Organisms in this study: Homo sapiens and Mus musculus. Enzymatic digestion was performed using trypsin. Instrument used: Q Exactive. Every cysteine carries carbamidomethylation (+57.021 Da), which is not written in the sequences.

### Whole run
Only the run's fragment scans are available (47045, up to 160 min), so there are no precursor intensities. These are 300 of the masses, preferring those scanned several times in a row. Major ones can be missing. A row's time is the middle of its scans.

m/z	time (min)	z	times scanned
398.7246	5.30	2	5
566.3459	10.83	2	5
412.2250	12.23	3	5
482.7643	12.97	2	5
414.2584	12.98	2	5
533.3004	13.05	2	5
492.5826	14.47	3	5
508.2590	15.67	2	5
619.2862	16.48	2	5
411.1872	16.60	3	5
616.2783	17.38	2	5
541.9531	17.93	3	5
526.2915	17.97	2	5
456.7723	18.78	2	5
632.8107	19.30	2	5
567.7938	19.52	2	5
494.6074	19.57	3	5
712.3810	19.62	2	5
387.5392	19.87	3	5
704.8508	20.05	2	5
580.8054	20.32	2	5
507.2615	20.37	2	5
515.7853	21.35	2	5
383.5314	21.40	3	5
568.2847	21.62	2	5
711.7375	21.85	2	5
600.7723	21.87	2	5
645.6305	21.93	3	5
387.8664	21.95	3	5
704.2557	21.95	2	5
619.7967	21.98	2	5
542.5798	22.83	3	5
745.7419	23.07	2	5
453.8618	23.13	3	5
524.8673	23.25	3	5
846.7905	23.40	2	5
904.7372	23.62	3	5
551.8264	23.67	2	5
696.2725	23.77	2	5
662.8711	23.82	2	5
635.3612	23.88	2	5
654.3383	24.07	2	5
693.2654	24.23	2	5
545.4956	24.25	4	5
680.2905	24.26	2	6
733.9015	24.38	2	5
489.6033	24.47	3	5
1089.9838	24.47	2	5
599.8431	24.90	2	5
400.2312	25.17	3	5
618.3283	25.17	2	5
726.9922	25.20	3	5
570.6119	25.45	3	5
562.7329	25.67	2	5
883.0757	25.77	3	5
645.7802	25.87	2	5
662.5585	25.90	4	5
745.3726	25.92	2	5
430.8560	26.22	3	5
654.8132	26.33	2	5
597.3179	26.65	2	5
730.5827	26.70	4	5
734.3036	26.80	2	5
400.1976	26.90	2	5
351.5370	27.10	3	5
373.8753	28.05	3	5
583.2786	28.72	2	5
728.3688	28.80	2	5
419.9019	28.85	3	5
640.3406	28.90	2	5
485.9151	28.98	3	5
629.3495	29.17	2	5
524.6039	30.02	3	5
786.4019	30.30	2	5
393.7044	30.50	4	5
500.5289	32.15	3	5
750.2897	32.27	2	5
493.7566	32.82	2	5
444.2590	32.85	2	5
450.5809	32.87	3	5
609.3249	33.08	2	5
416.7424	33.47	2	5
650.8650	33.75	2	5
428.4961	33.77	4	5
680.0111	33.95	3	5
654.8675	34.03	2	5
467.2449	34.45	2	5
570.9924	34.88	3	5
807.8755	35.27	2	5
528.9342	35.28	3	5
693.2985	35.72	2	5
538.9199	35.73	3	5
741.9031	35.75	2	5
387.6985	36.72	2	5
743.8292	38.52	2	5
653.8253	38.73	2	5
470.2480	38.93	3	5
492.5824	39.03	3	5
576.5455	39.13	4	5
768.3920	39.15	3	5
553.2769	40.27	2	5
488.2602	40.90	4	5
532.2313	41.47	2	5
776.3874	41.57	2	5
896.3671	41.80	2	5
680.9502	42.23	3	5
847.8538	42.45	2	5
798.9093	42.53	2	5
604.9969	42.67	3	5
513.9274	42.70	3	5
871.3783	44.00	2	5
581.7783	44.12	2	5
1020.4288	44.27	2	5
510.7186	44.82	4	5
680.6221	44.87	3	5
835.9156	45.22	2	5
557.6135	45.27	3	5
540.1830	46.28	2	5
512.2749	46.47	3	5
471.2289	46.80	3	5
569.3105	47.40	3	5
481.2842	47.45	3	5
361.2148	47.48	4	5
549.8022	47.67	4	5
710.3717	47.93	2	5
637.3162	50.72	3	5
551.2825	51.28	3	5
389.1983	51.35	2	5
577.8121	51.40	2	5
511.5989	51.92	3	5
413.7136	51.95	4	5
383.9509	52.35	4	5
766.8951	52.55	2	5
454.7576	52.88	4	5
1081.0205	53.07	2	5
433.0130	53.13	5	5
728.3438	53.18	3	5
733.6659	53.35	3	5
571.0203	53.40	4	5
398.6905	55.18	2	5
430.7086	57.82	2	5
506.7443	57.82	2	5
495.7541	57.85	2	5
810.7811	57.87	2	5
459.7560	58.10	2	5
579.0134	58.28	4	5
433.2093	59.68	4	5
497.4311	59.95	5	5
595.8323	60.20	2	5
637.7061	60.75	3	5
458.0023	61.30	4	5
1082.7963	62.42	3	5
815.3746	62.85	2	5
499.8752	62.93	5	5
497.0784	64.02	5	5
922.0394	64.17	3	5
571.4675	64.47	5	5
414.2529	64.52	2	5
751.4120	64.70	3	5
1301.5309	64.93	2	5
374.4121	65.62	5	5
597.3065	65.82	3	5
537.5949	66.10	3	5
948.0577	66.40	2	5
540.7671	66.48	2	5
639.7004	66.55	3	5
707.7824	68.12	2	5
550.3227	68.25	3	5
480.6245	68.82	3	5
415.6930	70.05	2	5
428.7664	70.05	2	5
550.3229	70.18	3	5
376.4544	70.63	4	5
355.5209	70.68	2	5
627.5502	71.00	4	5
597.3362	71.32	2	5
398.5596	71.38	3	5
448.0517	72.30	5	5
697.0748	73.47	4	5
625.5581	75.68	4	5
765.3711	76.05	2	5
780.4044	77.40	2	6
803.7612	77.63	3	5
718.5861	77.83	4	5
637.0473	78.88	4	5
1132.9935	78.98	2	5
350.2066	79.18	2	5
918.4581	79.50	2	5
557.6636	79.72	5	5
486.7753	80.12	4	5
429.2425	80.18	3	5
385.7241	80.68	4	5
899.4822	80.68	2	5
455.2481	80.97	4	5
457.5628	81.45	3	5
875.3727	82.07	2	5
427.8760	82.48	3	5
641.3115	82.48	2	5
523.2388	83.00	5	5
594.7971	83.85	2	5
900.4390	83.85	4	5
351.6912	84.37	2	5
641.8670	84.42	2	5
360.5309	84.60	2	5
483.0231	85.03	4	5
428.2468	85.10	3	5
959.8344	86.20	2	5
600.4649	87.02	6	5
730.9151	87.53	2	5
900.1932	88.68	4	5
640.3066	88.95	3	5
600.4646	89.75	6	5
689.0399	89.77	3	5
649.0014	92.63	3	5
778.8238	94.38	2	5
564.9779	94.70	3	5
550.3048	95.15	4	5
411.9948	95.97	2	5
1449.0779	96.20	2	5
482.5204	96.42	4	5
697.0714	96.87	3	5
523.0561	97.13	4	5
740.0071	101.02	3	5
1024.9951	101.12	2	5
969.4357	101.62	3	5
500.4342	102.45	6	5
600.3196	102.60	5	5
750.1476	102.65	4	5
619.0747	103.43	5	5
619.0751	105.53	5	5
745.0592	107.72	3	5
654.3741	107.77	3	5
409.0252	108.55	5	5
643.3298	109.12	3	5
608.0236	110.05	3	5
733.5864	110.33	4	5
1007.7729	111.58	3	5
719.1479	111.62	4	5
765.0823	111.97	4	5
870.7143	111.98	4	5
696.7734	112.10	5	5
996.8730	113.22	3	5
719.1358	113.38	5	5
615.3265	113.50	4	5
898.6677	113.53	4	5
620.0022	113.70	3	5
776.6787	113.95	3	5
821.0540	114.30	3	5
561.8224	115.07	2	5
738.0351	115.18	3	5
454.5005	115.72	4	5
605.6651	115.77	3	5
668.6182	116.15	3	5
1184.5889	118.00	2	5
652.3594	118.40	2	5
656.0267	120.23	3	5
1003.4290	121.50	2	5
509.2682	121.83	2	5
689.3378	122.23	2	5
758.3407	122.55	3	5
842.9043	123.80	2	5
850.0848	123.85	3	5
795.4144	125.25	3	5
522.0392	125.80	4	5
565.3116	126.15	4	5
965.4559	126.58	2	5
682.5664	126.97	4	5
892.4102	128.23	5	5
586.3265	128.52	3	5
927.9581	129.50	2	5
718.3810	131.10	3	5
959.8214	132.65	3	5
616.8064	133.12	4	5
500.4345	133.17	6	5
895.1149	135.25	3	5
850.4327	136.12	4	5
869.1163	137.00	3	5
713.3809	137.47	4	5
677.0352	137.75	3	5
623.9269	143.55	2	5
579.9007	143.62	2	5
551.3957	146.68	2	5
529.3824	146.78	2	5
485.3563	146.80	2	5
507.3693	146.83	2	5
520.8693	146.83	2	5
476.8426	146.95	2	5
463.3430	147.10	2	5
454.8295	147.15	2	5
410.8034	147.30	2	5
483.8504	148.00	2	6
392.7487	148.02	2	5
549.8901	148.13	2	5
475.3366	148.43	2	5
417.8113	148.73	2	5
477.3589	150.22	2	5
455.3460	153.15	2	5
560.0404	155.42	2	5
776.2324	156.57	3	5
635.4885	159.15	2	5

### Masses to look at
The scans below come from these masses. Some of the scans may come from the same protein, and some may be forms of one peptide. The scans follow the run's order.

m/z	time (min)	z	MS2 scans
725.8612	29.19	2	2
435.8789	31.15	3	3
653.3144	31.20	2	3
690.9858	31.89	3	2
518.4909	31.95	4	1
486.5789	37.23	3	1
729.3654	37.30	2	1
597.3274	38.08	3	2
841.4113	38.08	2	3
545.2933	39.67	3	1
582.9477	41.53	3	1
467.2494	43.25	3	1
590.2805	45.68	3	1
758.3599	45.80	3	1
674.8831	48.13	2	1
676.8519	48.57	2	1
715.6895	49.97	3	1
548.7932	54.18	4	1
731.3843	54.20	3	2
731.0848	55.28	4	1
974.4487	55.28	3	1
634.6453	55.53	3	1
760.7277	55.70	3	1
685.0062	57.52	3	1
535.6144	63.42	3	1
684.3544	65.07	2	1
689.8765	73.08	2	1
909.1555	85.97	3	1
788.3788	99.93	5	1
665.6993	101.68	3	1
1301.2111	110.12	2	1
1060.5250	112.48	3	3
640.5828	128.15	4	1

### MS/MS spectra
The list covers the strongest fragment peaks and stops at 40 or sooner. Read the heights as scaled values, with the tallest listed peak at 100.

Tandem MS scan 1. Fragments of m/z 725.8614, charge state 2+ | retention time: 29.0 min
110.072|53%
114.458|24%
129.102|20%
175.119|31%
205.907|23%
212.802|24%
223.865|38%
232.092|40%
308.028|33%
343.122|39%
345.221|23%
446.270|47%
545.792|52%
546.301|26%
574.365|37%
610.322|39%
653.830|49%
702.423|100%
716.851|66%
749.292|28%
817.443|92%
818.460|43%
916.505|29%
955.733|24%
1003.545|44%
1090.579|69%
Peptide candidates:
1) SGSESSVDQKTVAR	secure, 99%
Source protein: Serine/arginine repetitive matrix protein 2 (SRRM2, Q9UQ35)
Marked peaks: 702.42: y6, 817.44: y7, 1090.58: y10, 716.85: precursor-H2O++, 545.79: y10++, 653.83: y12++, 446.27: y4, 1003.55: y9, 232.09: b3, 343.12: b4-H2O, 610.32: y11++, 574.37: y5, 175.12: y1, 916.51: y8, 749.29: b8, 345.22: y3

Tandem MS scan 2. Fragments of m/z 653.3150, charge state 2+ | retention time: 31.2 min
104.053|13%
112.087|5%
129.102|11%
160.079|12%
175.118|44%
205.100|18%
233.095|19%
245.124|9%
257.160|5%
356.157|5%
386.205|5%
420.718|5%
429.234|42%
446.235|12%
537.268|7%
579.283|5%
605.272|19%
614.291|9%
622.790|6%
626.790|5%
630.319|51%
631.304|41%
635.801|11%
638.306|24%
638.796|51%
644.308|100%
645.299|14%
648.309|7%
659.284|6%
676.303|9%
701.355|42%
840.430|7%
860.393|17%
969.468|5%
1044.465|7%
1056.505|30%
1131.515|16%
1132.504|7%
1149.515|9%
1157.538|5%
Peptide candidates:
1) MTSERAPSPSSR	secure, 99%
Source protein: Serine/arginine repetitive matrix protein 2 (SRRM2, Q9UQ35)
Marked peaks: 644.31: precursor-H2O++, 630.32: y6, 175.12: y1, 701.36: y7, 429.23: y8++, 1056.51: y10-NH3, 233.10: b2, 605.27: b5, 205.10: a2, 860.39: b8, 1131.52: b11, 104.05: imm. M, 446.24: y4, 676.30: b6, 245.12: y2-NH3, 1044.47: b10, 840.43: y8-NH3, 648.31: a6, 537.27: y10++, 659.28: b6-NH3, 112.09: imm. R-NH3, 1157.54: y11-NH3, 420.72: y8-NH3++, 969.47: y9-NH3, 579.28: y11-NH3++

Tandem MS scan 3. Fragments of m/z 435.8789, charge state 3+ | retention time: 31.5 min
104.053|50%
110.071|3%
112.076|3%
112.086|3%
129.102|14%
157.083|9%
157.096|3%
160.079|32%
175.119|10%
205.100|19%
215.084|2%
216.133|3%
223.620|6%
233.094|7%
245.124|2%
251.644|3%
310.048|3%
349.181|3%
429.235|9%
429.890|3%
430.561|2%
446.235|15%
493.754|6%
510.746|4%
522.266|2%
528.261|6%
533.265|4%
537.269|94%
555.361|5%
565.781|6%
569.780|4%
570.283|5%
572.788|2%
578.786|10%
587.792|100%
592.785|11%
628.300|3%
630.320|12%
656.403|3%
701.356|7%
Same neutral mass as scan 2, at another charge and at about the same time. Shared peaks include scan 2's b2, y1, y4, y6, y7, y8++ and y10++.
Peptide candidates:
1) MTSERAPSPSSR	secure, 99%
Source protein: Serine/arginine repetitive matrix protein 2 (SRRM2, Q9UQ35)
Marked peaks: 587.79: y11++, 537.27: y10++, 104.05: imm. M, 205.10: a2, 446.24: y4, 630.32: y6, 578.79: y11-H2O++, 175.12: y1, 429.24: y8++, 233.09: b2, 701.36: y7, 223.62: y4++, 528.26: y10-H2O++, 493.75: y9++, 533.27: y5, 349.18: y3, 112.09: imm. R-NH3, 245.12: y2-NH3, 215.08: b2-H2O

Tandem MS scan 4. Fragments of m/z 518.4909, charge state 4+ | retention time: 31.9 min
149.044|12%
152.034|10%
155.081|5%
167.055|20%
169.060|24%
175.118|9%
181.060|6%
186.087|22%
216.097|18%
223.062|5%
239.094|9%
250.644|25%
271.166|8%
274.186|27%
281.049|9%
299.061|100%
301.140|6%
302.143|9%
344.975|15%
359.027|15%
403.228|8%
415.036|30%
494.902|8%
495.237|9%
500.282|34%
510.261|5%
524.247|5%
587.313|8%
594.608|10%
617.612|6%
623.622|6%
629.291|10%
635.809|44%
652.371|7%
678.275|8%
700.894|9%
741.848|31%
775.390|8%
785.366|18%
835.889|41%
Peptide candidates:
1) GQSQTSPDHRSDTSSPEVR	secure, 99%
Source protein: Serine/arginine repetitive matrix protein 2 (SRRM2, Q9UQ35)
Marked peaks: 635.81: y11++, 835.89: y15++, 500.28: y4, 741.85: y13++, 274.19: y2, 250.64: y4++, 169.06: b2-NH3, 186.09: b2, 216.10: internal QS, 785.37: y14++, 629.29: y17+++, 175.12: y1, 495.24: y13+++ M+1, 587.31: y5, 403.23: y3, 775.39: y7, 494.90: y13+++

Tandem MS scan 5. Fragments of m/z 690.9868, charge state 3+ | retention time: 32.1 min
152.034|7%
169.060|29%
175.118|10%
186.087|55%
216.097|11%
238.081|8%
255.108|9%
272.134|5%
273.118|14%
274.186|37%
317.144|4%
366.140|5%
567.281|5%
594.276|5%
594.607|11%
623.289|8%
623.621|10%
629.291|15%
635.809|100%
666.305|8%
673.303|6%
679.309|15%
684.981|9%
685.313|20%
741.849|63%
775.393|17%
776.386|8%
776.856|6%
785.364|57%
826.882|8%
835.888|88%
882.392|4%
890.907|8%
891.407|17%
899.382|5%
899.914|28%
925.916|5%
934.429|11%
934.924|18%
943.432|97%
The same neutral mass as scan 4, at another charge and at about the same time. Recurring here: scan 4's y1, y2, y7, y11++, y13++, y14++, y15++ and y17+++.
Peptide candidates:
1) GQSQTSPDHRSDTSSPEVR	secure, 99%
Source protein: Serine/arginine repetitive matrix protein 2 (SRRM2, Q9UQ35)
Marked peaks: 635.81: y11++, 943.43: y17++, 835.89: y15++, 741.85: y13++, 785.36: y14++, 186.09: b2, 274.19: y2, 169.06: b2-NH3, 899.91: y16++, 685.31: precursor-NH3+++, 934.92: y17-NH3++, 775.39: y7, 891.41: y16-NH3++, 629.29: y17+++, 273.12: b3, 934.43: y17-H2O++, 216.10: internal QS, 175.12: y1, 684.98: precursor-H2O+++, 255.11: b3-H2O, 890.91: y16-H2O++, 826.88: y15-H2O++, 776.86: y14-NH3++, 567.28: y10++, 899.38: b17++, 317.14: internal SQT

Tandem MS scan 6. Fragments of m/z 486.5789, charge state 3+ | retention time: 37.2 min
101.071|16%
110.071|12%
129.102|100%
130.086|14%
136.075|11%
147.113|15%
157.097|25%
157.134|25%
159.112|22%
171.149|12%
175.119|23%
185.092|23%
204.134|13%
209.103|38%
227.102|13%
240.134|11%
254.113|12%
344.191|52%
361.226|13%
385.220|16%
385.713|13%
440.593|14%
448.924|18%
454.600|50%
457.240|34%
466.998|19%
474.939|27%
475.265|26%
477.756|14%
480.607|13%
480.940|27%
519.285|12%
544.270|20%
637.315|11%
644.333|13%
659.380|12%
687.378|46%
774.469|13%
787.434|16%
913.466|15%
Peptide candidates:
1) SPSVSSPEPAEKSR	probable, 90%
Source protein: Serine/arginine repetitive matrix protein 2 (SRRM2, Q9UQ35)
Marked peaks: 344.19: y6++, 687.38: y6, 457.24: y8++, 157.10: a2, 175.12: y1, 185.09: b2, 544.27: y10++, 913.47: y8, 254.11: b3-H2O, 519.29: y4, 637.32: y12++

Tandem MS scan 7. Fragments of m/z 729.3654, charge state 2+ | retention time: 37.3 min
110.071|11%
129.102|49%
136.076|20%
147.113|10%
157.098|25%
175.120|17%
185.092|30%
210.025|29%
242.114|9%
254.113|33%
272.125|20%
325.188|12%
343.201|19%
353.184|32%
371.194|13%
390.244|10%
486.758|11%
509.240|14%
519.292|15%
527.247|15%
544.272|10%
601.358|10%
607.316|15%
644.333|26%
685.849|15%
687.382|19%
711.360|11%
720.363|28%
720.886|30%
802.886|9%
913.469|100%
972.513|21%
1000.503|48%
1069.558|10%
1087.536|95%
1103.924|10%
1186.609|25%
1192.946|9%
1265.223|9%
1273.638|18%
The same neutral mass as scan 6, in a different charge state and at about the same time. The peaks in common include that scan's b2, y1, y4, y6, y8 and y10++.
Peptide candidates:
1) SPSVSSPEPAEKSR	secure, 99%
Source protein: Serine/arginine repetitive matrix protein 2 (SRRM2, Q9UQ35)
Marked peaks: 913.47: y8, 1087.54: y10, 1000.50: y9, 254.11: b3-H2O, 353.18: b4-H2O, 185.09: b2, 720.36: precursor-H2O++, 157.10: a2, 1186.61: y11, 272.13: b3, 687.38: y6, 1273.64: y12, 175.12: y1, 519.29: y4, 685.85: y13++, 527.25: b6-H2O, 371.19: b4, 544.27: y10++, 390.24: y3

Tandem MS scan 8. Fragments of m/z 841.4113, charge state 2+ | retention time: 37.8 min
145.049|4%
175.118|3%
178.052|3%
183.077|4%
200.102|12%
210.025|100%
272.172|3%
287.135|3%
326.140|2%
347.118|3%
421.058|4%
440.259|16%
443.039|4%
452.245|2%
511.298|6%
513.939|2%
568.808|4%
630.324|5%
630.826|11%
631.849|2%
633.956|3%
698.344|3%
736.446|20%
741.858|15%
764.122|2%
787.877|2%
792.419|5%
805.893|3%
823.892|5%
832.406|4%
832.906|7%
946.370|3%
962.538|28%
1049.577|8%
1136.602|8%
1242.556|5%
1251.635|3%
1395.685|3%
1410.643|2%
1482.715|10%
Peptide candidates:
1) AQSGSDSSPEPKAPAPR	secure, 99%
Source protein: Serine/arginine repetitive matrix protein 2 (SRRM2, Q9UQ35)
Marked peaks: 962.54: y9, 736.45: y7, 440.26: y4, 741.86: y15++, 200.10: b2, 1482.72: y15, 1049.58: y10, 1136.60: y11, 832.91: precursor-NH3++, 511.30: y5, 1242.56: b13, 183.08: b2-NH3, 568.81: y11++, 832.41: precursor-H2O++, 698.34: y14++, 1251.64: y12, 175.12: y1, 272.17: y2, 347.12: internal SGSD, 287.14: b3, 946.37: b10, 805.89: y16++, 1395.69: y14, 1410.64: b15

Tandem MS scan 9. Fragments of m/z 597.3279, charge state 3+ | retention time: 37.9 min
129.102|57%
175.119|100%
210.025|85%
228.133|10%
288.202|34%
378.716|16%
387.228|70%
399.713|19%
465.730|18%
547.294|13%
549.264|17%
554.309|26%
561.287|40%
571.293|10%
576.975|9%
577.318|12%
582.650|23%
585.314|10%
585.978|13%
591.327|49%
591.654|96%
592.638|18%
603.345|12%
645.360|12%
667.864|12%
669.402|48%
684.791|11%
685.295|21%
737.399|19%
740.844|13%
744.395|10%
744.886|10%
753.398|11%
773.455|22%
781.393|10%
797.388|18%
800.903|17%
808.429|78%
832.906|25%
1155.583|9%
Peptide candidates:
1) EAVREGRPPEPTPAKR	probable, 90%
Source protein: Serine/arginine repetitive matrix protein 2 (SRRM2, Q9UQ35)
Marked peaks: 175.12: y1, 591.65: precursor-NH3+++, 808.43: b15++, 591.33: precursor-H2O+++, 669.40: y6, 561.29: b10++, 554.31: y15+++, 737.40: y13-NH3++, 399.71: b7++, 667.86: y12++, 603.35: y11++, 781.39: b7-NH3

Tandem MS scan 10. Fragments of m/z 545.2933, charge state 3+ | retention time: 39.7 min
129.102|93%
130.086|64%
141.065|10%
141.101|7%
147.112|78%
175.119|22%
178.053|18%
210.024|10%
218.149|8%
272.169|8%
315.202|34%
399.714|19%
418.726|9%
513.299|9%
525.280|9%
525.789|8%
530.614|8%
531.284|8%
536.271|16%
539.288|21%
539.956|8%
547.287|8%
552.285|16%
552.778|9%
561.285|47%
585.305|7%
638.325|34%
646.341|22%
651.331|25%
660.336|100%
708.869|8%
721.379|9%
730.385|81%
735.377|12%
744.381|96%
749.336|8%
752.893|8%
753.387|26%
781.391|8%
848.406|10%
Compared with scan 9, the neutral mass is about 156.10 Da lighter. Recurring here: that scan's b7++ and b10++. Shifted by that mass: that scan's y6 to 513.30 (y5 here).
Peptide candidates:
1) EAVREGRPPEPTPAK	probable, 90%
Source protein: Serine/arginine repetitive matrix protein 2 (SRRM2, Q9UQ35)
Marked peaks: 660.34: b12++, 744.38: b14++, 129.10: y1-H2O, 147.11: y1, 130.09: y1-NH3, 561.29: b10++, 315.20: y3, 651.33: b12-H2O++, 539.29: precursor-H2O+++, 399.71: b7++, 552.29: b10-H2O++, 735.38: b14-H2O++, 513.30: y5, 418.73: y8++, 721.38: y7-H2O, 552.78: b10-NH3++, 781.39: b7-NH3, 708.87: b13++, 218.15: y2, 585.31: b5

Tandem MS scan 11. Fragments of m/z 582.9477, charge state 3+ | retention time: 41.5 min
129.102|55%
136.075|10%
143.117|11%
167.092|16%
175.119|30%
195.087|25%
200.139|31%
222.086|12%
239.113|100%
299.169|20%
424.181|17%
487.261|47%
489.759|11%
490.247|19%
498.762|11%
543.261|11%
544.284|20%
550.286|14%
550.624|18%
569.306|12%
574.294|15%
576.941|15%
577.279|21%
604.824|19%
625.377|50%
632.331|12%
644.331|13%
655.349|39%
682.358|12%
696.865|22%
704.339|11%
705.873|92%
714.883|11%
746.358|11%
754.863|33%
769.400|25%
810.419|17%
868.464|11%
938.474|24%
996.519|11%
Peptide candidates:
1) THTTALAGRSPS[Phospho]PASGR	uncertain, 50%
2) THTTALAGRS[Phospho]PSPASGR	outside chance, 35%
3) anything else	outside chance, 15%
Source protein: Serine/arginine repetitive matrix protein 2 (SRRM2, Q9UQ35), if the peptide is right
Marked peaks for the first candidate: 239.11: b2, 705.87: y15-H3PO4++, 487.26: y5, 655.35: y14-H3PO4++, 754.86: y15++, 175.12: y1, 577.28: precursor-H2O+++ M+1, 604.82: y13-H3PO4++, 490.25: b10-NH3++, 550.62: precursor-H3PO4+++ M+1, 576.94: precursor-H2O+++, 550.29: precursor-H3PO4+++, 569.31: y12-H3PO4++, 489.76: b10-H2O++, 996.52: b10, 704.34: y14++, 498.76: b10++

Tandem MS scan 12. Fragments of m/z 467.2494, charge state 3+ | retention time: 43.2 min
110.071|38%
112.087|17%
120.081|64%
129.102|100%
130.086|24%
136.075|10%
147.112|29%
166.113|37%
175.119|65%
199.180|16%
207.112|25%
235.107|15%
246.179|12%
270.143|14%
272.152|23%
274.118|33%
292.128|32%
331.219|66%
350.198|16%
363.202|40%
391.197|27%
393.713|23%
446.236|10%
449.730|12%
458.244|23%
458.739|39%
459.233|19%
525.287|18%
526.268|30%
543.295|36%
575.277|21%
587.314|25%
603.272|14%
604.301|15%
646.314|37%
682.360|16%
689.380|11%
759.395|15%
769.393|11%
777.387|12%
Peptide candidates: no peptide assigned

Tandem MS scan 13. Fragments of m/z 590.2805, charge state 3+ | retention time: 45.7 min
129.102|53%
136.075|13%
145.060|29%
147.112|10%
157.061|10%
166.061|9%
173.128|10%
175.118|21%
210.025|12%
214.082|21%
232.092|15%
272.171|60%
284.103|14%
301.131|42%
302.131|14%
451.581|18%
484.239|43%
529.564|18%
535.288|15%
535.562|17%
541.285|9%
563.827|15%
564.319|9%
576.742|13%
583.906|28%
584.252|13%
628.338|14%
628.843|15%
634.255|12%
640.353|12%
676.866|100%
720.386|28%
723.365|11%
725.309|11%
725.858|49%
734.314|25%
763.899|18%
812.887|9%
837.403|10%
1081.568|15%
Peptide candidates:
1) SGSSPEVDSKSRLS[Phospho]PR	favoured, 75%
2) SGSSPEVDSKS[Phospho]RLSPR	outside chance, 5%
3) SGSSPEVDS[Phospho]KSRLSPR	outside chance, 5%
Source protein: Serine/arginine repetitive matrix protein 2 (SRRM2, Q9UQ35)
Marked peaks for the first candidate: 676.87: y12-H3PO4++, 272.17: y2, 725.86: y12++, 145.06: b2, 720.39: y13-H3PO4++, 175.12: y1, 214.08: b3-H2O, 763.90: y14-H3PO4++, 628.84: y11-H3PO4++ M+1, 232.09: b3, 628.34: y11-H3PO4++, 812.89: y14++

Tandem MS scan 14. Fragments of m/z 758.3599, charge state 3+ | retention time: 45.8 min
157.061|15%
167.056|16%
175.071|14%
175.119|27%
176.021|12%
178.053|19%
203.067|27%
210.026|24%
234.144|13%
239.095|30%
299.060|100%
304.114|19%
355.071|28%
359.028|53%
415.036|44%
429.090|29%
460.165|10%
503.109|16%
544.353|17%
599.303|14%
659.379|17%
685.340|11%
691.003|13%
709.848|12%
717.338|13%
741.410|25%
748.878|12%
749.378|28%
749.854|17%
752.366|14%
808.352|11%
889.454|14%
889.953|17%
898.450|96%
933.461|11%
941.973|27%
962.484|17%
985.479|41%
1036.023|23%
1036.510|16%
Peptide candidates:
1) SDTSSPEVRQSHSESPSLQSK	probable, 90%
Source protein: Serine/arginine repetitive matrix protein 2 (SRRM2, Q9UQ35)
Marked peaks: 898.45: y16++, 985.48: y18++, 203.07: b2, 941.97: y17++, 1036.02: y19++, 304.11: b3, 659.38: y6, 962.48: y9, 889.95: y16-NH3++, 752.37: precursor-H2O+++, 175.07: a2, 889.45: y16-H2O++, 234.14: y2, 691.00: y19+++, 933.46: y17-NH3++, 460.17: b5-H2O

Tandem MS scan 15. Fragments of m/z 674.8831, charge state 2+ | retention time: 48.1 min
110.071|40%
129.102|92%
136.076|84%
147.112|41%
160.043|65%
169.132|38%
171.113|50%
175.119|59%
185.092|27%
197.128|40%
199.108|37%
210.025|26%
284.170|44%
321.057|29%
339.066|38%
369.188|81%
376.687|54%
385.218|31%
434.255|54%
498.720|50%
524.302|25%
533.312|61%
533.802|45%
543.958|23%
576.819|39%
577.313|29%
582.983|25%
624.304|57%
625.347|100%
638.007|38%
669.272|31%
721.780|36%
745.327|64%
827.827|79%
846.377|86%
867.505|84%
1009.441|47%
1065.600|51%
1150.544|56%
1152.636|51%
Peptide candidates:
1) VPSPTPAPKEAVR	probable, 90%
Source protein: Serine/arginine repetitive matrix protein 2 (SRRM2, Q9UQ35)
Marked peaks: 625.35: y12++, 867.51: y8, 533.31: y10++, 175.12: y1, 434.26: y8++, 1152.64: y11, 1065.60: y10, 197.13: b2, 576.82: y11++, 169.13: a2, 524.30: y10-H2O++

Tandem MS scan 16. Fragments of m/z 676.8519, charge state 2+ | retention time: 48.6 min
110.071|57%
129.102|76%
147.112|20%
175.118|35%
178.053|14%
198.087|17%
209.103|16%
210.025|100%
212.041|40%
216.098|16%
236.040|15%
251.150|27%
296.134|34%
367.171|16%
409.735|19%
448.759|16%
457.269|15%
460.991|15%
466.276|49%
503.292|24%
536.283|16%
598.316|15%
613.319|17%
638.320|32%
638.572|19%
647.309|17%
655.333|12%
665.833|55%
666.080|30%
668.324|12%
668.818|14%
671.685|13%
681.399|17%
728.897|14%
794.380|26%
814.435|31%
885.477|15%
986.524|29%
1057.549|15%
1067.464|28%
Peptide candidates:
1) SAHATAPVN[Deamidated]IAGSR	favoured, 80%
2) anything else	outside chance, 20%
Source protein: Serine/arginine repetitive matrix protein 2 (SRRM2, Q9UQ35), if the peptide is right
Marked peaks: 110.07: imm. H, 175.12: y1, 296.13: b3, 814.44: y8, 986.52: y10, 503.29: y5, 198.09: internal AGS-H2O, 367.17: b4, 216.10: internal AGS, 885.48: y9

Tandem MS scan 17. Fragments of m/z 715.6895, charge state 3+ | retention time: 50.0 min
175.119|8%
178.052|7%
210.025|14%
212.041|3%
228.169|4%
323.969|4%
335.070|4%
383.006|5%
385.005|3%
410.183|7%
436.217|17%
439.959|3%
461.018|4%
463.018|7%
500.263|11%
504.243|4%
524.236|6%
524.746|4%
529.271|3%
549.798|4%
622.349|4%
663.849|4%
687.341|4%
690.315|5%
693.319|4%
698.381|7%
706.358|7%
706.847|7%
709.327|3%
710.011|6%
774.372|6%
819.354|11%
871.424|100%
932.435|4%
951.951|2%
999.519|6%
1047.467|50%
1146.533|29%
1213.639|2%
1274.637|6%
Peptide candidates:
1) SRSGSSQELDVKPSASPQER	secure, 99%
Source protein: Serine/arginine repetitive matrix protein 2 (SRRM2, Q9UQ35)
Marked peaks: 871.42: y8, 1047.47: b10, 1146.53: b11, 436.22: y8++, 819.35: b8, 500.26: y9++, 175.12: y1, 410.18: b8++, 1274.64: b12, 774.37: y7, 710.01: precursor-NH3+++, 524.24: b10++, 999.52: y9, 690.32: b7, 932.44: b9, 549.80: y10++, 687.34: y6, 228.17: internal VK, 663.85: y12++, 529.27: y4

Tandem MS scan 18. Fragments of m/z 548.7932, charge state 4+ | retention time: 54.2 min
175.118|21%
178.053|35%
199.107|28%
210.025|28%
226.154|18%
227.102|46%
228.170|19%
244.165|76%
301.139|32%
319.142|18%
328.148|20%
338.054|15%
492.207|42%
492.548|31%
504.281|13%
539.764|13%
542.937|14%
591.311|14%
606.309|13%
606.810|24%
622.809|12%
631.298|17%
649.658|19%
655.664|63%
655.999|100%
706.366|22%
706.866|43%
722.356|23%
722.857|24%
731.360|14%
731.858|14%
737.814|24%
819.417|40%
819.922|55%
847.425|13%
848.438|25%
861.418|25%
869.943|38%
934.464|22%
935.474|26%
Peptide candidates:
1) VKPETPPRQSHSGSISPYPK	probable, 90%
Source protein: Serine/arginine repetitive matrix protein 2 (SRRM2, Q9UQ35)
Marked peaks: 656.00: y18+++ M+1, 244.17: y2, 655.66: y18+++, 819.92: y15++ M+1, 819.42: y15++, 869.94: y16++, 935.47: y9, 861.42: y16-NH3++, 848.44: y8, 934.46: y17++, 328.15: internal PET, 228.17: b2, 226.15: y2-H2O, 591.31: y5, 504.28: y4, 606.31: internal PRQSH

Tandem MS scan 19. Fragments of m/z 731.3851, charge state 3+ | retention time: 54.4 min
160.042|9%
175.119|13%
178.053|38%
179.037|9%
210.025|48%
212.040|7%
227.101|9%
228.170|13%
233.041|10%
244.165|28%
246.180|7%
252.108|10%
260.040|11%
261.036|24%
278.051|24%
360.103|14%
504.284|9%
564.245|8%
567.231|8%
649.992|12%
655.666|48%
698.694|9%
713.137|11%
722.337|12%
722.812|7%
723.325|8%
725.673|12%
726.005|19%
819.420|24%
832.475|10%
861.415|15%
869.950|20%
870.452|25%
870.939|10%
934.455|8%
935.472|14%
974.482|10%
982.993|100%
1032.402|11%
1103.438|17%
Same neutral mass as scan 18, in a different charge state and at about the same time. The peaks in common include that scan's b2, y2, y4, y9, y15++, y16++, y17++ and y18+++.
Peptide candidates:
1) VKPETPPRQSHSGSISPYPK	probable, 90%
Source protein: Serine/arginine repetitive matrix protein 2 (SRRM2, Q9UQ35)
Marked peaks: 982.99: y18++, 655.67: y18+++, 244.17: y2, 870.45: y16++ M+1, 819.42: y15++, 869.95: y16++, 935.47: y9, 228.17: b2, 974.48: y18-NH3++, 504.28: y4, 934.46: y17++

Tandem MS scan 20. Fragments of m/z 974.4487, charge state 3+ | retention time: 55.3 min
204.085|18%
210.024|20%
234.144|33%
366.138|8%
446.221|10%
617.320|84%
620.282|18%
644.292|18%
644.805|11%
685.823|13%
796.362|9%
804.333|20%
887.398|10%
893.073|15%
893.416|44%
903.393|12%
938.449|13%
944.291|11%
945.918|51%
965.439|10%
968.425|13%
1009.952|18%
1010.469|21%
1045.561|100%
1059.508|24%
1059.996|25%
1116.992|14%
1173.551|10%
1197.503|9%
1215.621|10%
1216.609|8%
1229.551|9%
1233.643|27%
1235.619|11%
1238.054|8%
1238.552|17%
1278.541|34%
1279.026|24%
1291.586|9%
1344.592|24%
Peptide candidates:
1) SGSSQELDVKPSASPQERSESDSSPDSK	probable, 90%
Source protein: Serine/arginine repetitive matrix protein 2 (SRRM2, Q9UQ35)
Marked peaks: 945.92: y18++, 234.14: y2, 1344.59: b26++, 1059.51: y20++, 804.33: b8, 620.28: y6, 1009.95: y19++, 1238.55: b24++, 968.43: precursor-H2O+++, 903.39: b9, 446.22: y4, 1173.55: y22++, 1229.55: b24-H2O++, 1238.05: y23++

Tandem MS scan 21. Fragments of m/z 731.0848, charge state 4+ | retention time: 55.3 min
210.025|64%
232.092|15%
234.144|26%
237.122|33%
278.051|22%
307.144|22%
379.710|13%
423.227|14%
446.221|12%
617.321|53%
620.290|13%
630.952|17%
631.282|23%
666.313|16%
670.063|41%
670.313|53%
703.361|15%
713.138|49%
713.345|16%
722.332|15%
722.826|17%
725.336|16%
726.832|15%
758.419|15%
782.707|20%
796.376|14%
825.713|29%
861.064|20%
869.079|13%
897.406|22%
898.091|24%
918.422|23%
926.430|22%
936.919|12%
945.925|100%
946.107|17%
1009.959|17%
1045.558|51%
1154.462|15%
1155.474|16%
The same neutral mass as scan 20, at another charge and at about the same time. Recurring here: that scan's y2, y4, y6, y18++ and y19++.
Peptide candidates:
1) SGSSQELDVKPSASPQERSESDSSPDSK	probable, 90%
Source protein: Serine/arginine repetitive matrix protein 2 (SRRM2, Q9UQ35)
Marked peaks: 945.93: y18++, 825.71: y23+++, 234.14: y2, 631.28: y18+++ M+1, 926.43: y26+++, 897.41: y17++, 782.71: y22+++, 630.95: y18+++, 1009.96: y19++, 232.09: b3, 726.83: precursor-NH3++++, 620.29: y6, 936.92: y18-H2O++, 446.22: y4

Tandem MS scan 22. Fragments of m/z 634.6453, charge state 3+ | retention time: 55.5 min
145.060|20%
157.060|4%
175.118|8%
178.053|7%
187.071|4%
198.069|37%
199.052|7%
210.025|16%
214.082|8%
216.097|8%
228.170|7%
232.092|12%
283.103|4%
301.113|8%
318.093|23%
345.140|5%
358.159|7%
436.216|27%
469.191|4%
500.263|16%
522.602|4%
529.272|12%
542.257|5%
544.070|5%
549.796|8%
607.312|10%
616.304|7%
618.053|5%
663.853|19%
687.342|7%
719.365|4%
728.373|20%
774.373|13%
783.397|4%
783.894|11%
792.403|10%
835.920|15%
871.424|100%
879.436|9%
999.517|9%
Against scan 17, the neutral mass is about 243.13 Da lighter. The peaks in common include scan 17's y6, y7, y8, y8++, y9, y9++, y10++ and y12++.
Peptide candidates:
1) SGSSQELDVKPSASPQER	secure, 99%
Source protein: Serine/arginine repetitive matrix protein 2 (SRRM2, Q9UQ35)
Marked peaks: 871.42: y8, 436.22: y8++, 728.37: y13++, 145.06: b2, 663.85: y12++, 500.26: y9++, 835.92: y15++, 774.37: y7, 232.09: b3, 529.27: y4, 783.89: y14-NH3++, 607.31: y11++, 792.40: y14++, 999.52: y9, 879.44: y16++, 301.11: b4-H2O, 216.10: internal SQ, 549.80: y10++, 214.08: b3-H2O, 175.12: y1, 687.34: y6, 616.30: y5, 358.16: internal ELD, 228.17: internal VK, 345.14: internal SQE, 783.40: y14-H2O++, 719.37: y13-H2O++

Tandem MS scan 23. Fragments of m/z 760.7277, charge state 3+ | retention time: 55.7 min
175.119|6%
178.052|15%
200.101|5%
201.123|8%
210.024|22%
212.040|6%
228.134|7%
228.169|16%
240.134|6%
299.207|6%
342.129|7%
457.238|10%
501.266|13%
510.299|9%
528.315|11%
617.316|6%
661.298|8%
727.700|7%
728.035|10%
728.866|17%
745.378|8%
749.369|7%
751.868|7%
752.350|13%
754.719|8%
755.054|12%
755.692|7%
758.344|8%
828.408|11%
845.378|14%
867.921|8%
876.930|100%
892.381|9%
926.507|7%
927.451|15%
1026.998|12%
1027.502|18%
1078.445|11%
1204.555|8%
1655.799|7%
Peptide candidates:
1) VKAQTPPGPSLSGSKSPCPQEK	probable, 90%
Source protein: Serine/arginine repetitive matrix protein 2 (SRRM2, Q9UQ35)
Marked peaks: 876.93: y17++, 1027.50: y20++ M+1, 228.17: b2, 927.45: y18++, 845.38: y7, 501.27: y4, 755.05: precursor-NH3+++, 1027.00: y20++, 528.32: b5, 828.41: y16++, 728.04: y21+++ M+1, 510.30: b5-H2O, 201.12: internal SL, 867.92: y17-H2O++, 661.30: y5, 758.34: y6, 1204.56: y11, 754.72: precursor-H2O+++, 727.70: y21+++, 1655.80: y16, 299.21: b3, 200.10: internal AQ

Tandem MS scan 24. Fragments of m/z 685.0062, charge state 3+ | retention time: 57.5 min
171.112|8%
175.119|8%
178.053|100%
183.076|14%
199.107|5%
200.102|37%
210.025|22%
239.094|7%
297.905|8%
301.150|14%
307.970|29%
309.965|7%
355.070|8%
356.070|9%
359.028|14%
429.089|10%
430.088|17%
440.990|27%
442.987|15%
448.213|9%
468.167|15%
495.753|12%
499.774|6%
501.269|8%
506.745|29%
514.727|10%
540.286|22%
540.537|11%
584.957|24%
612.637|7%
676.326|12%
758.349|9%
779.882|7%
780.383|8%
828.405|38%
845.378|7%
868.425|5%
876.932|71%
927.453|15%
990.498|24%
Against scan 23, the neutral mass is about 227.16 Da lighter. The peaks in common include that scan's y4, y6, y7, y16++, y17++ and y18++. Shifted by that mass: scan 23's b5 to 301.15 (b3 here).
Peptide candidates:
1) AQTPPGPSLSGSKSPCPQEK	probable, 90%
Source protein: Serine/arginine repetitive matrix protein 2 (SRRM2, Q9UQ35)
Marked peaks: 876.93: y17++, 828.41: y16++, 200.10: b2, 584.96: y17+++, 927.45: y18++, 301.15: b3, 183.08: b2-NH3, 758.35: y6, 501.27: y4, 780.38: y15++ M+1, 779.88: y15++, 845.38: y7, 868.43: y17-NH3++

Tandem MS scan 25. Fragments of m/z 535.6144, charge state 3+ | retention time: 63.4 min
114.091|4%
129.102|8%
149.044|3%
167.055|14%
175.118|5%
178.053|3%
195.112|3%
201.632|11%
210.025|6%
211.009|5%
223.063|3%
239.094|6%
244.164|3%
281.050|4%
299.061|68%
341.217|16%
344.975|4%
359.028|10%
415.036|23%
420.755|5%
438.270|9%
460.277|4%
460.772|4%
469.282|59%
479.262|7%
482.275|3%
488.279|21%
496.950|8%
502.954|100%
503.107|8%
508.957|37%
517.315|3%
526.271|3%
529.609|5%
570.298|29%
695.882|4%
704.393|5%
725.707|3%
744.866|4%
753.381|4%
Peptide candidates:
1) VSGRTS[Phospho]PPLLDRAR	favoured, 70%
2) VS[Phospho]GRTSPPLLDRAR	outside chance, 5%
3) VSGRT[Phospho]SPPLLDRAR	outside chance, 5%
4) anything else	outside chance, 20%
Source protein: Serine/arginine repetitive matrix protein 2 (SRRM2, Q9UQ35)
Marked peaks for the first candidate: 502.95: precursor-H3PO4+++, 469.28: y8++, 570.30: b6-H3PO4, 201.63: y3++, 704.39: y13-H3PO4++, 175.12: y1, 529.61: precursor-H2O+++, 420.76: y7++, 460.28: y8-H2O++, 744.87: y13-NH3++, 753.38: y13++, 460.77: y8-NH3++, 195.11: internal PP

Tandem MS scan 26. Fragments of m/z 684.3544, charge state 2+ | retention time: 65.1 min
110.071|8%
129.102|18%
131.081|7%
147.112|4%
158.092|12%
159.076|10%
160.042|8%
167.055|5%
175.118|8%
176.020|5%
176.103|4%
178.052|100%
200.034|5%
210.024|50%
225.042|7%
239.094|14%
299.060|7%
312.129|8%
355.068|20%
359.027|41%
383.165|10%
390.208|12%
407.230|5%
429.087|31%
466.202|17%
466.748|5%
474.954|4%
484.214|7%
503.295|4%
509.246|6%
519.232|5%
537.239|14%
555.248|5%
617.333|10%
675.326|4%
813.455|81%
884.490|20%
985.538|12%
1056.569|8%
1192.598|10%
Peptide candidates:
1) SAH[Oxidation]ATAPVNIAGSR	probable, 90%
Source protein: Serine/arginine repetitive matrix protein 2 (SRRM2, Q9UQ35)
Marked peaks: 813.46: y8, 884.49: y9, 466.20: b5-H2O, 537.24: b6-H2O, 985.54: y10, 158.09: y1-NH3, 390.21: y4, 1192.60: y12-NH3, 159.08: b2, 617.33: y6, 383.17: b4, 312.13: b3, 1056.57: y11, 175.12: y1, 110.07: imm. H, 131.08: a2, 484.21: b5, 407.23: y8++, 555.25: b6, 503.30: y5

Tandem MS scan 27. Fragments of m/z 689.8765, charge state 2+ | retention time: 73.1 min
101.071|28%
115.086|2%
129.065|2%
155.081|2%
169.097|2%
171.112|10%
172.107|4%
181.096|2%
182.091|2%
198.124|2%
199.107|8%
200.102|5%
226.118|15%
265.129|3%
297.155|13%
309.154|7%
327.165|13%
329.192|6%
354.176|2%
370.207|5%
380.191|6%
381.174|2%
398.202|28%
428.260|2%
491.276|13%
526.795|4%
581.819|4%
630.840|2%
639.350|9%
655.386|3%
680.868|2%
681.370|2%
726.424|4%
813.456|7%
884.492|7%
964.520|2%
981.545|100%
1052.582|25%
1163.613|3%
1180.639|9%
Peptide candidates:
1) TPQAPASANLVGPR	secure, 99%
Source protein: Serine/arginine repetitive matrix protein 2 (SRRM2, Q9UQ35)
Marked peaks: 981.55: y10, 101.07: imm. Q, 398.20: b4, 1052.58: y11, 226.12: internal PQ, 327.17: b3, 297.16: internal PQA, 491.28: y10++, 171.11: a2, 639.35: y13++, 1180.64: y12, 199.11: b2, 813.46: y8, 884.49: y9, 309.15: b3-H2O, 380.19: b4-H2O, 329.19: y3, 370.21: a4, 200.10: internal QA, 726.42: y7, 526.80: y11++, 172.11: internal QA-CO, 581.82: y12-H2O++, 1163.61: y12-NH3, 655.39: y6, 155.08: internal GP, 169.10: internal AP, 428.26: y4, 964.52: y10-NH3, 198.12: internal PQ-CO, 681.37: precursor-H2O++ M+1, 680.87: precursor-H2O++, 181.10: b2-H2O, 630.84: y13-NH3++, 381.17: b4-NH3

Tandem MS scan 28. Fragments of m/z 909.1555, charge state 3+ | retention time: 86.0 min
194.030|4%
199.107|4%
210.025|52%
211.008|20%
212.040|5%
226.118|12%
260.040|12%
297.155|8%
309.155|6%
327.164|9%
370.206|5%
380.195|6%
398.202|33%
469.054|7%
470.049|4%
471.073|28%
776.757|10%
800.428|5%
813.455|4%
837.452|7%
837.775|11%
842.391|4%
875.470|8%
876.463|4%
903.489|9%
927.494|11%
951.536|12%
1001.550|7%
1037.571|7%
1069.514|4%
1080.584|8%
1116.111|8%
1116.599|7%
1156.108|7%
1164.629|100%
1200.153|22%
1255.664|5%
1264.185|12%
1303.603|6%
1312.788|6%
Peptide candidates:
1) TPQAPASANLVGPR[Methyl]SAHATAPVNIAGSR	outside chance, 30%
2) anything else	favoured, 70%
Source protein: Serine/arginine repetitive matrix protein 2 (SRRM2, Q9UQ35), if the peptide is right
Marked peaks: 1164.63: y24++, 398.20: b4, 1200.15: y25++, 1264.19: y26++, 226.12: internal PQ, 327.16: b3, 903.49: precursor-NH3+++, 875.47: y27+++, 1116.11: y23++, 297.16: internal PQA, 1080.58: y22++, 1001.55: y20++, 1156.11: y24-NH3++, 380.20: b4-H2O, 309.16: b3-H2O, 370.21: a4, 1255.66: y26-NH3++, 199.11: b2, 813.46: y8

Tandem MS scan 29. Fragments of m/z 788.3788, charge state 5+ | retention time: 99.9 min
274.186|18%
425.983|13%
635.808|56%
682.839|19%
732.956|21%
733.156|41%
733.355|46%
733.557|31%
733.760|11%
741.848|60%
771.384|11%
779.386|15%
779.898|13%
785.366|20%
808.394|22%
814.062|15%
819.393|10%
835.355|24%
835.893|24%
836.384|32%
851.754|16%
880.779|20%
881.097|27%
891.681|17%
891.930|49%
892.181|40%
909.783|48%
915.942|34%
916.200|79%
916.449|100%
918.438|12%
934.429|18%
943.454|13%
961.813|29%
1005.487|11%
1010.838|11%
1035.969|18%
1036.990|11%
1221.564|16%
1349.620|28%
Peptide candidates:
1) SSTPPGESYFGVSSLQLKGQSQTSPDHRSDTSSPEVR via the M+2 peak	favoured, 80%
2) SSTPPGESYFGVSSLQ[Deamidated]LKGQSQTSPDHRSDTSSPEVR via the M+1 peak	outside chance, 5%
Source protein: Serine/arginine repetitive matrix protein 2 (SRRM2, Q9UQ35)
Marked peaks for the first candidate: 741.85: y13++, 635.81: y11++, 909.78: y25+++, 733.36: y34^5 M+2, 733.16: y34^5 M+1, 733.56: y34^5 M+3, 961.81: y27+++, 835.89: y15++, 732.96: y34^5, 880.78: y24+++, 785.37: y14++, 274.19: y2, 1035.97: y19++, 934.43: y17-H2O++, 1221.56: b35+++, 851.75: y23+++, 814.06: y22+++, 771.38: y21+++, 1010.84: y28+++

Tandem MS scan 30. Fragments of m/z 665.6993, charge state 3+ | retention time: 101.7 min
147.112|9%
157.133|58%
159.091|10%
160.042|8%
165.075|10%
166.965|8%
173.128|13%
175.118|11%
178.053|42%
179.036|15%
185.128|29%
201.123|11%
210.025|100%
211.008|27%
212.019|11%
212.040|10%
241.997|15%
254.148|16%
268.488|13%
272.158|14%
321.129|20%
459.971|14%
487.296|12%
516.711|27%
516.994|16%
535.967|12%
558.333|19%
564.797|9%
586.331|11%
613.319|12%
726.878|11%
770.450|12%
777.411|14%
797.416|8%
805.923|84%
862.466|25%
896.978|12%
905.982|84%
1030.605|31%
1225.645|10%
Peptide candidates:
1) AISLGTARPPPSMSAAGLAAR	secure, 99%
Source protein: Serine/arginine repetitive matrix protein 2 (SRRM2, Q9UQ35)
Marked peaks: 805.92: y17++, 905.98: y19++, 157.13: a2, 185.13: b2, 862.47: y18++, 558.33: y6, 254.15: b3-H2O, 777.41: y16++, 272.16: b3, 173.13: internal IS-CO, 487.30: y5, 613.32: y13++, 770.45: b8, 896.98: y19-H2O++, 201.12: internal IS, 175.12: y1, 564.80: y12++, 797.42: y17-NH3++

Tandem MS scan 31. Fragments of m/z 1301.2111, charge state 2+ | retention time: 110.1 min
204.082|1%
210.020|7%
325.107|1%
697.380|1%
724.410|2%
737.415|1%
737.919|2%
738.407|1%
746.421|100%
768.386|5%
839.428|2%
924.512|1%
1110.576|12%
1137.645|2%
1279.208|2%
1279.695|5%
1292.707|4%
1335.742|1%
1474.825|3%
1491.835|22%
Peptide candidates:
1) TAVAPSAVNLADPRTPTAPAVNLAGAR	uncertain, 60%
2) anything else	uncertain, 40%
Source protein: Serine/arginine repetitive matrix protein 2 (SRRM2, Q9UQ35), if the peptide is right
Marked peaks: 746.42: y15++, 1491.84: y15, 1110.58: b12, 737.92: y15-H2O++ M+1, 924.51: b10, 697.38: b8, 737.42: y15-H2O++

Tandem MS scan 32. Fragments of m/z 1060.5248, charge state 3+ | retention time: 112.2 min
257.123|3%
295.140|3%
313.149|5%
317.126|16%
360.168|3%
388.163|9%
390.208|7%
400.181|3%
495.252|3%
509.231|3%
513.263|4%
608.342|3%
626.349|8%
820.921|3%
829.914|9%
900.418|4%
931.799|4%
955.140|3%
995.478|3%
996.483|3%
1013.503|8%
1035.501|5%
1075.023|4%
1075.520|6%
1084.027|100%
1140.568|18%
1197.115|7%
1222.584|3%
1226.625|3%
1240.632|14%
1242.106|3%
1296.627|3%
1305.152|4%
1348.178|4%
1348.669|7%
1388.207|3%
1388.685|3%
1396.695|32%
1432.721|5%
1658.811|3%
Peptide candidates:
1) MGQAPSQSLLPPAQDQPRSPVPSAFSDQSR	probable, 90%
Source protein: Serine/arginine repetitive matrix protein 2 (SRRM2, Q9UQ35)
Marked peaks: 1084.03: y20++, 1396.70: y26++, 1140.57: y21++, 317.13: b3, 1240.63: y23++, 388.16: b4, 829.91: y15++, 626.35: internal PSQSLL, 1013.50: b10, 390.21: y3, 1197.12: y22++, 1348.67: y25++ M+1, 1075.52: y10-H2O, 1035.50: y19++, 313.15: internal PSQ, 513.26: internal PSQSL, 1075.02: y20-H2O++, 900.42: b9, 1348.18: y25++, 295.14: internal PSQ-H2O, 996.48: b10-NH3, 1388.69: b14-H2O, 955.14: y27+++, 360.17: a4, 257.12: internal GQA, 400.18: internal PSQS, 509.23: internal PPAQD, 995.48: b19++, 1658.81: y15

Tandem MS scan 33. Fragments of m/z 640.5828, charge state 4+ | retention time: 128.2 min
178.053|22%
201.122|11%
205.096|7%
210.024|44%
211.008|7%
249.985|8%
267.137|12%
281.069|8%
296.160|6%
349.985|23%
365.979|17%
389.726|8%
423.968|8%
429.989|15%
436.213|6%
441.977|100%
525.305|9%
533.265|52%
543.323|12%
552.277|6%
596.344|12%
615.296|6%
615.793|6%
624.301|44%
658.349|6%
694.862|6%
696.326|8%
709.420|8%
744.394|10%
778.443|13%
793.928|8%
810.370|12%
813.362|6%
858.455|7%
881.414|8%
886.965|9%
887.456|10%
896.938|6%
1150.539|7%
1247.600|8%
Peptide candidates:
1) TPAALAALSLTGSGTPPTAANYPSSSR	probable, 90%
Source protein: Serine/arginine repetitive matrix protein 2 (SRRM2, Q9UQ35)
Marked peaks: 533.27: y5, 624.30: y12++, 778.44: b9-H2O, 596.34: b7, 810.37: y7, 267.14: y5++, 525.31: b6, 696.33: y6, 709.42: b8, 881.41: y8, 1247.60: y12, 1150.54: y11, 615.79: y12-NH3++, 552.28: internal PPTAAN, 296.16: internal TPP, 615.30: y12-H2O++, 436.21: y4

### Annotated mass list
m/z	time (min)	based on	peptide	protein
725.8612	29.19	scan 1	SGSESSVDQKTVAR	SRRM2
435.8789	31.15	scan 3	MTSERAPSPSSR	SRRM2
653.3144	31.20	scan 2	MTSERAPSPSSR	SRRM2
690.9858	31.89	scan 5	GQSQTSPDHRSDTSSPEVR	SRRM2
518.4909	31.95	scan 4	GQSQTSPDHRSDTSSPEVR	SRRM2
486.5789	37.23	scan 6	SPSVSSPEPAEKSR	SRRM2
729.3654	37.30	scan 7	SPSVSSPEPAEKSR	SRRM2
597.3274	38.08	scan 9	EAVREGRPPEPTPAKR	SRRM2
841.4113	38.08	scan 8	AQSGSDSSPEPKAPAPR	SRRM2
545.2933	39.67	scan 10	EAVREGRPPEPTPAK	SRRM2
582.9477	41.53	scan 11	THTTALAGRSPS[Phospho]PASGR (only a guess)	SRRM2, if the peptide is right
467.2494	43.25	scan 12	not assigned	-
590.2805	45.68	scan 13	SGSSPEVDSKSRLS[Phospho]PR (site uncertain)	SRRM2
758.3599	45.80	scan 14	SDTSSPEVRQSHSESPSLQSK	SRRM2
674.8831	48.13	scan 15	VPSPTPAPKEAVR	SRRM2
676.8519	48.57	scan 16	SAHATAPVN[Deamidated]IAGSR (uncertain)	SRRM2, if the peptide is right
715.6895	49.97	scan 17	SRSGSSQELDVKPSASPQER	SRRM2
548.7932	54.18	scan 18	VKPETPPRQSHSGSISPYPK	SRRM2
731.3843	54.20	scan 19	VKPETPPRQSHSGSISPYPK	SRRM2
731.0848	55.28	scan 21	SGSSQELDVKPSASPQERSESDSSPDSK	SRRM2
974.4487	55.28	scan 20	SGSSQELDVKPSASPQERSESDSSPDSK	SRRM2
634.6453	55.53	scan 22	SGSSQELDVKPSASPQER	SRRM2
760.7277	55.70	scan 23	VKAQTPPGPSLSGSKSPCPQEK	SRRM2
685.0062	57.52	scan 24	AQTPPGPSLSGSKSPCPQEK	SRRM2
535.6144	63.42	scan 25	VSGRTS[Phospho]PPLLDRAR (site uncertain)	SRRM2
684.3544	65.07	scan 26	SAH[Oxidation]ATAPVNIAGSR	SRRM2
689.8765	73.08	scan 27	TPQAPASANLVGPR	SRRM2
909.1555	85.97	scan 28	TPQAPASANLVGPR[Methyl]SAHATAPVNIAGSR (only a guess)	SRRM2, if the peptide is right
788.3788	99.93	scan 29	SSTPPGESYFGVSSLQLKGQSQTSPDHRSDTSSPEVR via the M+2 peak (uncertain)	SRRM2
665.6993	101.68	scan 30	AISLGTARPPPSMSAAGLAAR	SRRM2
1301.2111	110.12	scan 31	TAVAPSAVNLADPRTPTAPAVNLAGAR (uncertain)	SRRM2, if the peptide is right
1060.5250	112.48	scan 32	MGQAPSQSLLPPAQDQPRSPVPSAFSDQSR	SRRM2
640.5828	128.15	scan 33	TPAALAALSLTGSGTPPTAANYPSSSR	SRRM2

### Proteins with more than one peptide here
- Scans 1, 2, 3, 4, 5, 6, 7, 8, 9, 10, 13, 14, 15, 17, 18, 19, 20, 21, 22, 23, 24, 25, 26, 27, 29, 30, 32 and 33: 23 peptides of Serine/arginine repetitive matrix protein 2 (SRRM2, Q9UQ35). These scans cover residues 979-1020, 1041-1089, 1517-1530, 1537-1566, 1579-1594, 1614-1630, 1727-1740, 2187-2207, 2302-2356, 2393-2406, 2419-2460 and 2579-2603 of its 2752 residues. Scans 11, 16, 28 and 31 may belong here too.